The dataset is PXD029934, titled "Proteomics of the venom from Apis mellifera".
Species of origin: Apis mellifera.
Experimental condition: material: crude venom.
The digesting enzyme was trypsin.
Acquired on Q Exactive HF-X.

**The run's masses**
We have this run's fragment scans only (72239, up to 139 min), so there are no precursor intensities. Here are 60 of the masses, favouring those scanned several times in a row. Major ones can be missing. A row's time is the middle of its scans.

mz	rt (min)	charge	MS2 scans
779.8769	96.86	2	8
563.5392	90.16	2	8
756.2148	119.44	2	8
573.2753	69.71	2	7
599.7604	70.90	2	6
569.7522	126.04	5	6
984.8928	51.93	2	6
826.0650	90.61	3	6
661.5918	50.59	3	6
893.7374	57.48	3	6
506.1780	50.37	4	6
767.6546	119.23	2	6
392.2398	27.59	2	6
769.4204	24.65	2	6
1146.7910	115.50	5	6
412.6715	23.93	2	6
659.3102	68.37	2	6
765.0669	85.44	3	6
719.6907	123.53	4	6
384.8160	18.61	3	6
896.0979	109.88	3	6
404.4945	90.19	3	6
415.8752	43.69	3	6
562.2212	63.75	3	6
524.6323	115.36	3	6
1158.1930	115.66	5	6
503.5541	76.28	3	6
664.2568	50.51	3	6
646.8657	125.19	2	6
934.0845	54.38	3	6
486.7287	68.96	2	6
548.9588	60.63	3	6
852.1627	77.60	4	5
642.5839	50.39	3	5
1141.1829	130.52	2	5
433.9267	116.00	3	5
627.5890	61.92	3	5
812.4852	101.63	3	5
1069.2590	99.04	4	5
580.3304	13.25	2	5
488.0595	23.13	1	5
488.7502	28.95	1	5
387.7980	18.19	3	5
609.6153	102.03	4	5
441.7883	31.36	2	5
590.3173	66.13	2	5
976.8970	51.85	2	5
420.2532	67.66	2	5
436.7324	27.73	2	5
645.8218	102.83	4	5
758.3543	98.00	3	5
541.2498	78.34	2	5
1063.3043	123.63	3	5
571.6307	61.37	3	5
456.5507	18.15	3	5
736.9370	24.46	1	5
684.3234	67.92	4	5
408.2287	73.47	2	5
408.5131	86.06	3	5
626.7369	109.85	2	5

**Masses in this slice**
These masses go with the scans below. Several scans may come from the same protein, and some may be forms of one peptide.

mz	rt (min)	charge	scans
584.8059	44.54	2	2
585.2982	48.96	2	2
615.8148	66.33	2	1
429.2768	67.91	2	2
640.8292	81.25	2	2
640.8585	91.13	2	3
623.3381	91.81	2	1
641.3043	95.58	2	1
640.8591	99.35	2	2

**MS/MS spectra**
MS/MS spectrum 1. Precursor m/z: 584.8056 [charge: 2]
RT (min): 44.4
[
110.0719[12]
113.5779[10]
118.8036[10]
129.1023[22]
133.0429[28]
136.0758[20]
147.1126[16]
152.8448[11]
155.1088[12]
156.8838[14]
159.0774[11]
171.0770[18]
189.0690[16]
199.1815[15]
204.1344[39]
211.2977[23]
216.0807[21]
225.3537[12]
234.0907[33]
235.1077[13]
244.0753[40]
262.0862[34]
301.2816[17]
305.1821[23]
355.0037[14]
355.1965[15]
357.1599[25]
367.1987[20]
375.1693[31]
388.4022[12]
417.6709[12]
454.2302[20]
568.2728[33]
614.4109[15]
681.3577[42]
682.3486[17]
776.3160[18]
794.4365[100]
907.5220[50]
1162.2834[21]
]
ID: C[Carbamidomethyl]TILINSYGK
Confidence: near certain, 99%
Competing matches: none
Peaks accounted for:
[
110.0719[12] n/a
113.5779[10] n/a
118.8036[10] n/a
129.1023[22] y1-H2O
133.0429[28] a1
136.0758[20] Y immonium
147.1126[16] y1
152.8448[11] n/a
155.1088[12] n/a
156.8838[14] n/a
159.0774[11] n/a
171.0770[18] n/a
189.0690[16] n/a
199.1815[15] n/a
204.1344[39] y2
211.2977[23] n/a
216.0807[21] n/a
225.3537[12] n/a
234.0907[33] a2
235.1077[13] n/a
244.0753[40] b2-H2O
262.0862[34] b2
301.2816[17] n/a
305.1821[23] n/a
355.0037[14] n/a
355.1965[15] n/a
357.1599[25] b3-H2O
367.1987[20] y3
375.1693[31] b3
388.4022[12] n/a
417.6709[12] n/a
454.2302[20] y4
568.2728[33] y5
614.4109[15] n/a
681.3577[42] y6
682.3486[17] n/a
776.3160[18] n/a
794.4365[100] y7
907.5220[50] y8
1162.2834[21] n/a
]

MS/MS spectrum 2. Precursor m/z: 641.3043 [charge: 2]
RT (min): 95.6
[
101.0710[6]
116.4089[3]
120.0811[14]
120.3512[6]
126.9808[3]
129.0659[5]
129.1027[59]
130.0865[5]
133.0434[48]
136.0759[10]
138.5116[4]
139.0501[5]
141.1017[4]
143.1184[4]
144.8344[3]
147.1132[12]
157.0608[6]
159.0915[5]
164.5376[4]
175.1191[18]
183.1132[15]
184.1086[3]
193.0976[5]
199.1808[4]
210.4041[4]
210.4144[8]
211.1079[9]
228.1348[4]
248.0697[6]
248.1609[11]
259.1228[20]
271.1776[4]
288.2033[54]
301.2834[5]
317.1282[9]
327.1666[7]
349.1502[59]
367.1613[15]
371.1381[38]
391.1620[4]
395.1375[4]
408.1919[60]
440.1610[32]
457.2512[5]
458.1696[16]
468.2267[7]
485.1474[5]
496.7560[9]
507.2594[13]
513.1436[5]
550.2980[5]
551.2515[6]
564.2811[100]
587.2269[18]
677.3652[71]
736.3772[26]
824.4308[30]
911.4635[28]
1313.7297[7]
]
ID: [Gln->pyro-Glu]-QVC[Carbamidomethyl]SFLGVC[Carbamidomethyl]TK
Confidence: near certain, 99%
Competing matches: none
Peaks accounted for:
[
101.0710[6] Q immonium
116.4089[3] n/a
120.0811[14] F immonium
120.3512[6] n/a
126.9808[3] n/a
129.0659[5] n/a
129.1027[59] y1-H2O
130.0865[5] y1-NH3
133.0434[48] C(cam) immonium
136.0759[10] n/a
138.5116[4] n/a
139.0501[5] n/a
141.1017[4] n/a
143.1184[4] n/a
144.8344[3] n/a
147.1132[12] y1
157.0608[6] n/a
159.0915[5] n/a
164.5376[4] n/a
175.1191[18] n/a
183.1132[15] a2
184.1086[3] n/a
193.0976[5] b2-H2O
199.1808[4] n/a
210.4041[4] n/a
210.4144[8] n/a
211.1079[9] b2
228.1348[4] n/a
248.0697[6] internal-C[Carbamidomethyl]S
248.1609[11] y2
259.1228[20] n/a
271.1776[4] n/a
288.2033[54] n/a
301.2834[5] n/a
317.1282[9] internal-GVC[Carbamidomethyl]
327.1666[7] n/a
349.1502[59] n/a
367.1613[15] n/a
371.1381[38] b3
391.1620[4] y3-NH3
395.1375[4] internal-C[Carbamidomethyl]SF
408.1919[60] y3
440.1610[32] b4-H2O
457.2512[5] n/a
458.1696[16] b4
468.2267[7] n/a
485.1474[5] n/a
496.7560[9] n/a
507.2594[13] y4
513.1436[5] n/a
550.2980[5] n/a
551.2515[6] n/a
564.2811[100] y5
587.2269[18] b5-H2O
677.3652[71] y6
736.3772[26] n/a
824.4308[30] y7
911.4635[28] y8
1313.7297[7] n/a
]

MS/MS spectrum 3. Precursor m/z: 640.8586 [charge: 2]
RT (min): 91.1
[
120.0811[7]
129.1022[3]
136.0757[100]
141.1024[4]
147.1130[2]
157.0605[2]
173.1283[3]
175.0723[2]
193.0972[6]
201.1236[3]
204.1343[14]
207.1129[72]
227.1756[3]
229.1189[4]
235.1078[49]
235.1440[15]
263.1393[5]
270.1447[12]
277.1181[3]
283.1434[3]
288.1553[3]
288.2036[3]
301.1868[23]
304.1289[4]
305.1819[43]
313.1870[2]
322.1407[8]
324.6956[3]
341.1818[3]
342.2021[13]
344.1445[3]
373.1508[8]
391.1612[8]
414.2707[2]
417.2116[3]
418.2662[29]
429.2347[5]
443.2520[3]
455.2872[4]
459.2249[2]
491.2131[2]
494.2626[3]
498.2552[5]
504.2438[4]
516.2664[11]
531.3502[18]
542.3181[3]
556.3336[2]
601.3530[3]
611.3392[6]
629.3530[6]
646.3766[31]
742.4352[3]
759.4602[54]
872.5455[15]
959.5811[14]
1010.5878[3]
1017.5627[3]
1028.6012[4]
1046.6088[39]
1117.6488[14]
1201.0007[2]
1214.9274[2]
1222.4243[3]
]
ID: unidentified

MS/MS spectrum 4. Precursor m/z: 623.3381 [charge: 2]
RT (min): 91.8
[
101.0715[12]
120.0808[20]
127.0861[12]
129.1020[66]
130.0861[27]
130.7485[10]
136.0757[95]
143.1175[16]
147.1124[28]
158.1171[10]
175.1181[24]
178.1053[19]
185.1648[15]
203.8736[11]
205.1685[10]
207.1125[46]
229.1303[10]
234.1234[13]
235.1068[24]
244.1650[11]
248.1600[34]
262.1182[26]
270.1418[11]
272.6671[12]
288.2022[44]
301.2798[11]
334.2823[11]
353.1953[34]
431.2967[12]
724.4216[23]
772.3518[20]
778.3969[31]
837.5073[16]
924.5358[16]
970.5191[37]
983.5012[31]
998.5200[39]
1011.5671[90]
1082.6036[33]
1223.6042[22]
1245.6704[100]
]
ID: YASSIIDIITK with a sodium ion in place of a proton (+21.982 Da); the site is not settled
Confidence: very likely, 90%
Competing matches: none
Peaks accounted for:
[
101.0715[12] n/a
120.0808[20] n/a
127.0861[12] n/a
129.1020[66] y1-H2O
130.0861[27] y1-NH3
130.7485[10] n/a
136.0757[95] Y immonium
143.1175[16] n/a
147.1124[28] y1
158.1171[10] n/a
175.1181[24] n/a
178.1053[19] n/a
185.1648[15] n/a
203.8736[11] n/a
205.1685[10] n/a
207.1125[46] a2
229.1303[10] n/a
234.1234[13] n/a
235.1068[24] b2
244.1650[11] n/a
248.1600[34] y2
262.1182[26] n/a
270.1418[11] n/a
272.6671[12] n/a
288.2022[44] n/a
301.2798[11] n/a
334.2823[11] n/a
353.1953[34] n/a
431.2967[12] n/a
724.4216[23] y6
772.3518[20] b7
778.3969[31] n/a
837.5073[16] y7
924.5358[16] y8
970.5191[37] a9
983.5012[31] n/a
998.5200[39] b9
1011.5671[90] y9
1082.6036[33] y10
1223.6042[22] n/a
1245.6704[100] precursor
]

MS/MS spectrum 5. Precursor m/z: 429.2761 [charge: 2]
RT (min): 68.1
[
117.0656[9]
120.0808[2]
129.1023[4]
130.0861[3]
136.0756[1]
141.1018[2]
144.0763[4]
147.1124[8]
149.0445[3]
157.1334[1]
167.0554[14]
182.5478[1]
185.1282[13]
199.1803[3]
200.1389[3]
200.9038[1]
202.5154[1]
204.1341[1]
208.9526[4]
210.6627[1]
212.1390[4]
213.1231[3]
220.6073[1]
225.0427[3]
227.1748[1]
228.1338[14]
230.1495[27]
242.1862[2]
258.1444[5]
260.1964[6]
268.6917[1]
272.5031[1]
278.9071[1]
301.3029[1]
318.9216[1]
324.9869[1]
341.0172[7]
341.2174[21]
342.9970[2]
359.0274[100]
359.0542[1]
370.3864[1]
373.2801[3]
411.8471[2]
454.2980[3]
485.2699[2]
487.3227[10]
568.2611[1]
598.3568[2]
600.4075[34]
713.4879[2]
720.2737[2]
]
ID: [Carbamidomethyl]-SIINLIK
Confidence: very likely, 90%
Competing matches: none
Peaks accounted for:
[
117.0656[9] a1
120.0808[2] n/a
129.1023[4] y1-H2O
130.0861[3] y1-NH3
136.0756[1] n/a
141.1018[2] n/a
144.0763[4] n/a
147.1124[8] y1
149.0445[3] n/a
157.1334[1] n/a
167.0554[14] n/a
182.5478[1] n/a
185.1282[13] n/a
199.1803[3] n/a
200.1389[3] n/a
200.9038[1] n/a
202.5154[1] n/a
204.1341[1] n/a
208.9526[4] n/a
210.6627[1] n/a
212.1390[4] n/a
213.1231[3] n/a
220.6073[1] n/a
225.0427[3] n/a
227.1748[1] n/a
228.1338[14] n/a
230.1495[27] a2
242.1862[2] y2-H2O
258.1444[5] b2
260.1964[6] y2
268.6917[1] n/a
272.5031[1] n/a
278.9071[1] n/a
301.3029[1] n/a
318.9216[1] n/a
324.9869[1] n/a
341.0172[7] n/a
341.2174[21] internal-IIN
342.9970[2] n/a
359.0274[100] n/a
359.0542[1] n/a
370.3864[1] n/a
373.2801[3] y3
411.8471[2] n/a
454.2980[3] internal-IINL
485.2699[2] b4
487.3227[10] y4
568.2611[1] n/a
598.3568[2] b5
600.4075[34] y5
713.4879[2] y6
720.2737[2] n/a
]

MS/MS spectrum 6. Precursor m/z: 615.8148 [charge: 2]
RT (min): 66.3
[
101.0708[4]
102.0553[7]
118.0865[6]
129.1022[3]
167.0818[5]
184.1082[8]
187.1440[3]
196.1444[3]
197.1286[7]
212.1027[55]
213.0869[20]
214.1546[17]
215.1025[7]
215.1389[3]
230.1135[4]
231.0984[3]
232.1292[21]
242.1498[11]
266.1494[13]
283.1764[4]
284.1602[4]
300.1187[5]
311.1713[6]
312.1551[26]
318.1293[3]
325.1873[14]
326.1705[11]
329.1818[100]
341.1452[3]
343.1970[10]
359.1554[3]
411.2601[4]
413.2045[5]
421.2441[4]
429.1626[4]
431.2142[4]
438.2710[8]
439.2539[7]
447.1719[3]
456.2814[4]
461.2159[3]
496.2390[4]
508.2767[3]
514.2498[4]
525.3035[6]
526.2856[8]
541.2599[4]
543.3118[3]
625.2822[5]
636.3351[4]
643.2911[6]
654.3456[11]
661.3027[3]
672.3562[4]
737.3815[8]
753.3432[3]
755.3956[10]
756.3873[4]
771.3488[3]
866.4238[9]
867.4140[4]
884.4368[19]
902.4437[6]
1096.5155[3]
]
ID: QITLSETEPNV
Confidence: near certain, 99%
Competing matches: none
Peaks accounted for:
[
101.0708[4] a1
102.0553[7] E immonium
118.0865[6] y1
129.1022[3] n/a
167.0818[5] n/a
184.1082[8] internal-PN-CO
187.1440[3] internal-IT-CO
196.1444[3] n/a
197.1286[7] internal-IT-H2O
212.1027[55] internal-PN
213.0869[20] internal-ET-H2O
214.1546[17] a2
215.1025[7] y2-NH3
215.1389[3] internal-IT
230.1135[4] n/a
231.0984[3] internal-ET
232.1292[21] y2
242.1498[11] b2
266.1494[13] n/a
283.1764[4] n/a
284.1602[4] n/a
300.1187[5] internal-SET-H2O
311.1713[6] y3-H2O
312.1551[26] y3-NH3
318.1293[3] internal-SET
325.1873[14] b3-H2O
326.1705[11] b3-NH3
329.1818[100] y3
341.1452[3] internal-EPN
343.1970[10] b3
359.1554[3] n/a
411.2601[4] n/a
413.2045[5] n/a
421.2441[4] n/a
429.1626[4] n/a
431.2142[4] internal-TLSE
438.2710[8] b4-H2O
439.2539[7] b4-NH3
447.1719[3] internal-SETE
456.2814[4] b4
461.2159[3] n/a
496.2390[4] n/a
508.2767[3] n/a
514.2498[4] n/a
525.3035[6] b5-H2O
526.2856[8] b5-NH3
541.2599[4] y5-H2O
543.3118[3] b5
625.2822[5] n/a
636.3351[4] n/a
643.2911[6] n/a
654.3456[11] b6-H2O
661.3027[3] n/a
672.3562[4] b6
737.3815[8] n/a
753.3432[3] n/a
755.3956[10] b7-H2O
756.3873[4] n/a
771.3488[3] n/a
866.4238[9] n/a
867.4140[4] n/a
884.4368[19] b8-H2O
902.4437[6] b8
1096.5155[3] b10-NH3
]

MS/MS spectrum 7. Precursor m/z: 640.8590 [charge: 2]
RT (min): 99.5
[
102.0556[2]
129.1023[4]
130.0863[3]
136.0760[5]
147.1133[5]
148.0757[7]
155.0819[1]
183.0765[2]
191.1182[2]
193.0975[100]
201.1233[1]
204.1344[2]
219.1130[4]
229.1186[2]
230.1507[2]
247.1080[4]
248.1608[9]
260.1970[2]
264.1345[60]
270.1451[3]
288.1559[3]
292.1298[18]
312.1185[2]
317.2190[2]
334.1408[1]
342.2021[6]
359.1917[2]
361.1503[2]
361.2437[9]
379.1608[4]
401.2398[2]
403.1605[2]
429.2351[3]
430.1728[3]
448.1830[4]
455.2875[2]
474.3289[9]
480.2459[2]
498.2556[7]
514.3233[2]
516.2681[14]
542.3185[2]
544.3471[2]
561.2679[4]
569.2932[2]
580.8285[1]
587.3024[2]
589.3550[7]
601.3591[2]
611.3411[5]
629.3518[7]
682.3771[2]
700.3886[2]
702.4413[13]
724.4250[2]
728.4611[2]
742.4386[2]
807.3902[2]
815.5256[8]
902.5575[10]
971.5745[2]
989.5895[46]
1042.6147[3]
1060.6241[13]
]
Relative to scan 4, this peptide measures about 35.04 Da heavier. Recurring here: that scan's y1 and y2. Moved by the same mass: scan 4's b7 to 807.3902.
ID: [Carbamidomethyl]-YASSIIDIITK
Confidence: likely, 75%
Competing matches: none
Peaks accounted for:
[
102.0556[2] n/a
129.1023[4] y1-H2O
130.0863[3] y1-NH3
136.0760[5] Y immonium
147.1133[5] y1
148.0757[7] n/a
155.0819[1] n/a
183.0765[2] n/a
191.1182[2] n/a
193.0975[100] a1
201.1233[1] internal-SI
204.1344[2] n/a
219.1130[4] n/a
229.1186[2] internal-ID
230.1507[2] y2-H2O
247.1080[4] n/a
248.1608[9] y2
260.1970[2] n/a
264.1345[60] a2
270.1451[3] internal-SSI-H2O
288.1559[3] internal-SSI
292.1298[18] b2
312.1185[2] n/a
317.2190[2] n/a
334.1408[1] n/a
342.2021[6] internal-IID
359.1917[2] internal-ASSI
361.1503[2] b3-H2O
361.2437[9] y3
379.1608[4] b3
401.2398[2] internal-SSII
403.1605[2] n/a
429.2351[3] internal-SIID
430.1728[3] n/a
448.1830[4] b4-H2O
455.2875[2] internal-IIDI
474.3289[9] y4
480.2459[2] n/a
498.2556[7] n/a
514.3233[2] n/a
516.2681[14] n/a
542.3185[2] n/a
544.3471[2] n/a
561.2679[4] b5-H2O
569.2932[2] n/a
580.8285[1] n/a
587.3024[2] n/a
589.3550[7] y5
601.3591[2] n/a
611.3411[5] n/a
629.3518[7] n/a
682.3771[2] n/a
700.3886[2] n/a
702.4413[13] y6
724.4250[2] n/a
728.4611[2] n/a
742.4386[2] n/a
807.3902[2] b7
815.5256[8] y7
902.5575[10] y8
971.5745[2] y9-H2O
989.5895[46] y9
1042.6147[3] y10-H2O
1060.6241[13] y10
]

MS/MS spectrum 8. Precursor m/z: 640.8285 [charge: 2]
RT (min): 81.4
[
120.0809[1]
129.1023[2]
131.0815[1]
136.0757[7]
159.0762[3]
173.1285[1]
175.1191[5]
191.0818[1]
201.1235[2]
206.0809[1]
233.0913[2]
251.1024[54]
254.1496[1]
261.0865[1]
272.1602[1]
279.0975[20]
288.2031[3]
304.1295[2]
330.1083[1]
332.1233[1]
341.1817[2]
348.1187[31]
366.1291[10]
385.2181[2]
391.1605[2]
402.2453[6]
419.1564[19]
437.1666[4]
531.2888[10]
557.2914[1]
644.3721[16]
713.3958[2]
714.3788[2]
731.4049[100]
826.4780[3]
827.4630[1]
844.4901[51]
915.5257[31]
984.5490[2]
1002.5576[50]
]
ID: DYSAISLENLR
Confidence: near certain, 99%
Competing matches: none
Peaks accounted for:
[
120.0809[1] n/a
129.1023[2] n/a
131.0815[1] internal-SA-CO
136.0757[7] Y immonium
159.0762[3] internal-SA
173.1285[1] internal-IS-CO
175.1191[5] y1
191.0818[1] n/a
201.1235[2] internal-IS
206.0809[1] n/a
233.0913[2] n/a
251.1024[54] a2
254.1496[1] internal-SAI-H2O
261.0865[1] b2-H2O
272.1602[1] internal-SAI
279.0975[20] b2
288.2031[3] y2
304.1295[2] n/a
330.1083[1] n/a
332.1233[1] n/a
341.1817[2] n/a
348.1187[31] b3-H2O
366.1291[10] b3
385.2181[2] y3-NH3
391.1605[2] n/a
402.2453[6] y3
419.1564[19] b4-H2O
437.1666[4] b4
531.2888[10] y4
557.2914[1] n/a
644.3721[16] y5
713.3958[2] y6-H2O
714.3788[2] y6-NH3
731.4049[100] y6
826.4780[3] y7-H2O
827.4630[1] y7-NH3
844.4901[51] y7
915.5257[31] y8
984.5490[2] y9-H2O
1002.5576[50] y9
]

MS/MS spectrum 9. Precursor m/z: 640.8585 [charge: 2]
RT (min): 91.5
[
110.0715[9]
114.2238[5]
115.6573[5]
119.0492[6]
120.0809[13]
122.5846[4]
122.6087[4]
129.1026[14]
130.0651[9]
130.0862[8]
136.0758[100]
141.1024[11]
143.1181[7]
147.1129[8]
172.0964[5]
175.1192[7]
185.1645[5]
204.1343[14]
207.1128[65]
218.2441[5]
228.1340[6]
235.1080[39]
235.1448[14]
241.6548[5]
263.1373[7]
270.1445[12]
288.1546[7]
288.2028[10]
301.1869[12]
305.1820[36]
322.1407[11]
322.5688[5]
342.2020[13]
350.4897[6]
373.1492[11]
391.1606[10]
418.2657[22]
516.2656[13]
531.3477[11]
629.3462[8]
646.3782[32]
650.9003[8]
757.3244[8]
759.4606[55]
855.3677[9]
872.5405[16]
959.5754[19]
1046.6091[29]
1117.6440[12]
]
ID: no peptide assigned

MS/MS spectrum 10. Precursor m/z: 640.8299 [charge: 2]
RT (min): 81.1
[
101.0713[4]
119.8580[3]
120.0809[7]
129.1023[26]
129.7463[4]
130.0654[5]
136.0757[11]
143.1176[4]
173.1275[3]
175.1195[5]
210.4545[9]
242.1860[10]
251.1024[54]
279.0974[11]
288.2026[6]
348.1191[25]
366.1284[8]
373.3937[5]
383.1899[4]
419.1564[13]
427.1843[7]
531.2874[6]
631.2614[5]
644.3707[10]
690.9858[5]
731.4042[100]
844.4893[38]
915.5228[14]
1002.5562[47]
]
The same precursor as scan 8 and at about the same time. Recurring here: that scan's y1, y2, y4, y5, y6, y7, y8 and y9.
ID: DYSAISLENLR
Confidence: near certain, 99%
Competing matches: none
Peaks accounted for:
[
101.0713[4] n/a
119.8580[3] n/a
120.0809[7] n/a
129.1023[26] n/a
129.7463[4] n/a
130.0654[5] n/a
136.0757[11] Y immonium
143.1176[4] n/a
173.1275[3] n/a
175.1195[5] y1
210.4545[9] n/a
242.1860[10] n/a
251.1024[54] a2
279.0974[11] b2
288.2026[6] y2
348.1191[25] b3-H2O
366.1284[8] b3
373.3937[5] n/a
383.1899[4] n/a
419.1564[13] b4-H2O
427.1843[7] n/a
531.2874[6] y4
631.2614[5] n/a
644.3707[10] y5
690.9858[5] n/a
731.4042[100] y6
844.4893[38] y7
915.5228[14] y8
1002.5562[47] y9
]

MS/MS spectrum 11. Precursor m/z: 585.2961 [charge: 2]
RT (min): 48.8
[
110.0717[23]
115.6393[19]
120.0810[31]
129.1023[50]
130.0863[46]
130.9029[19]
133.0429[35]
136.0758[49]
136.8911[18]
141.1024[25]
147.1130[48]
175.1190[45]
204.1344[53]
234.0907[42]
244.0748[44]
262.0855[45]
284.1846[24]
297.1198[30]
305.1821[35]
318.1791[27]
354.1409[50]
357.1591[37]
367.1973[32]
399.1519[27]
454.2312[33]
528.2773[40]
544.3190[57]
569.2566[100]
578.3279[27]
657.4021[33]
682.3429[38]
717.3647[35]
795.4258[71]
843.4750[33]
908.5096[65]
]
Compared with scan 1, the neutral mass is about 0.98 Da heavier. The peaks in common include that scan's b2, y1, y2, y3 and y4. Moved by the same mass: that scan's y5 to 569.2566, y6 to 682.3429, y7 to 795.4258, y8 to 908.5096.
ID: C[Carbamidomethyl]TILIN[Deamidated]SYGK
Confidence: near certain, 99%
Competing matches: none
Peaks accounted for:
[
110.0717[23] n/a
115.6393[19] n/a
120.0810[31] n/a
129.1023[50] y1-H2O
130.0863[46] y1-NH3
130.9029[19] n/a
133.0429[35] a1
136.0758[49] Y immonium
136.8911[18] n/a
141.1024[25] n/a
147.1130[48] y1
175.1190[45] n/a
204.1344[53] y2
234.0907[42] a2
244.0748[44] b2-H2O
262.0855[45] b2
284.1846[24] n/a
297.1198[30] n/a
305.1821[35] n/a
318.1791[27] n/a
354.1409[50] n/a
357.1591[37] b3-H2O
367.1973[32] y3
399.1519[27] n/a
454.2312[33] y4
528.2773[40] n/a
544.3190[57] n/a
569.2566[100] y5
578.3279[27] n/a
657.4021[33] n/a
682.3429[38] y6
717.3647[35] n/a
795.4258[71] y7
843.4750[33] n/a
908.5096[65] y8
]

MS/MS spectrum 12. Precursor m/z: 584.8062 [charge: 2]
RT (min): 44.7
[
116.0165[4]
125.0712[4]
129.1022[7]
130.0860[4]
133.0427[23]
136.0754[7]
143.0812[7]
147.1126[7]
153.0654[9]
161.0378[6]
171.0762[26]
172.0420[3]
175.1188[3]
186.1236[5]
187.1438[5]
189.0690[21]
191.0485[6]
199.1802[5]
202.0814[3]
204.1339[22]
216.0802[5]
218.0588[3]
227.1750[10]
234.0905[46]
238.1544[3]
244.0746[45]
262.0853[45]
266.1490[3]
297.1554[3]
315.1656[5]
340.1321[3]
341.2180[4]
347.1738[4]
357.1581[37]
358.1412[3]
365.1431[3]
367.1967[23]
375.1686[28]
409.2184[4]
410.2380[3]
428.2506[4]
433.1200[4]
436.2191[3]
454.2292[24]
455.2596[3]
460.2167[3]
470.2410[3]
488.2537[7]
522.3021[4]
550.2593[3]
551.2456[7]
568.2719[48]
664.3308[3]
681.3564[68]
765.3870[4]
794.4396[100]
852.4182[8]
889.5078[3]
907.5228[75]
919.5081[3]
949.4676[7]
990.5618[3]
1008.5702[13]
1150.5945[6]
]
Same precursor as scan 1 and at about the same time. The peaks in common include scan 1's y1, y2, y3, y4, y5, y6, y7 and y8.
ID: C[Carbamidomethyl]TILINSYGK
Confidence: near certain, 99%
Competing matches: none
Peaks accounted for:
[
116.0165[4] n/a
125.0712[4] n/a
129.1022[7] y1-H2O
130.0860[4] y1-NH3
133.0427[23] a1
136.0754[7] Y immonium
143.0812[7] n/a
147.1126[7] y1
153.0654[9] n/a
161.0378[6] n/a
171.0762[26] n/a
172.0420[3] n/a
175.1188[3] n/a
186.1236[5] y2-H2O
187.1438[5] n/a
189.0690[21] n/a
191.0485[6] n/a
199.1802[5] internal-IL-CO
202.0814[3] internal-NS
204.1339[22] y2
216.0802[5] n/a
218.0588[3] n/a
227.1750[10] internal-IL
234.0905[46] a2
238.1544[3] n/a
244.0746[45] b2-H2O
262.0853[45] b2
266.1490[3] n/a
297.1554[3] internal-INS-H2O
315.1656[5] internal-INS
340.1321[3] n/a
341.2180[4] internal-LIN
347.1738[4] a3
357.1581[37] b3-H2O
358.1412[3] n/a
365.1431[3] internal-NSY
367.1967[23] y3
375.1686[28] b3
409.2184[4] n/a
410.2380[3] n/a
428.2506[4] internal-LINS
433.1200[4] n/a
436.2191[3] y4-H2O
454.2292[24] y4
455.2596[3] n/a
460.2167[3] n/a
470.2410[3] b4-H2O
488.2537[7] b4
522.3021[4] n/a
550.2593[3] y5-H2O
551.2456[7] y5-NH3
568.2719[48] y5
664.3308[3] y6-NH3
681.3564[68] y6
765.3870[4] n/a
794.4396[100] y7
852.4182[8] n/a
889.5078[3] y8-H2O
907.5228[75] y8
919.5081[3] n/a
949.4676[7] n/a
990.5618[3] y9-H2O
1008.5702[13] y9
1150.5945[6] n/a
]

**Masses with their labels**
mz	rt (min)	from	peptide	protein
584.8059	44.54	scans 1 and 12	C[Carbamidomethyl]TILINSYGK	Prosaposin isoform X1 (A0A7M7GQ60)
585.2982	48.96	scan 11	C[Carbamidomethyl]TILIN[Deamidated]SYGK	Prosaposin isoform X1 (A0A7M7GQ60)
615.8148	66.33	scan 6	QITLSETEPNV	Prosaposin isoform X1 (A0A7M7GQ60)
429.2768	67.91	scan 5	[Carbamidomethyl]-SIINLIK	Prosaposin isoform X1 (A0A7M7GQ60)
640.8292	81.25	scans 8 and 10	DYSAISLENLR	Prosaposin isoform X1 (A0A7M7GQ60)
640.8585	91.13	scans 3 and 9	unknown	-
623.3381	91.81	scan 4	YASSIIDIITK, carrying a sodium ion in place of a proton (+21.982 Da) at an undetermined site	Prosaposin isoform X1 (A0A7M7GQ60)
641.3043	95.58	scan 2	[Gln->pyro-Glu]-QVC[Carbamidomethyl]SFLGVC[Carbamidomethyl]TK	Prosaposin isoform X1 (A0A7M7GQ60)
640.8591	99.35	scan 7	[Carbamidomethyl]-YASSIIDIITK (uncertain)	Prosaposin isoform X1 (A0A7M7GQ60), if the peptide is right

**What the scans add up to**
- Scans 1, 2, 4, 5, 6, 8, 10, 11 and 12: 6 peptides of Prosaposin isoform X1 (408808, A0A7M7GQ60). These scans cover residues 706-716, 722-732, 782-798, 817-827 and 877-887 of its 887 residues. Scan 7 may belong here too.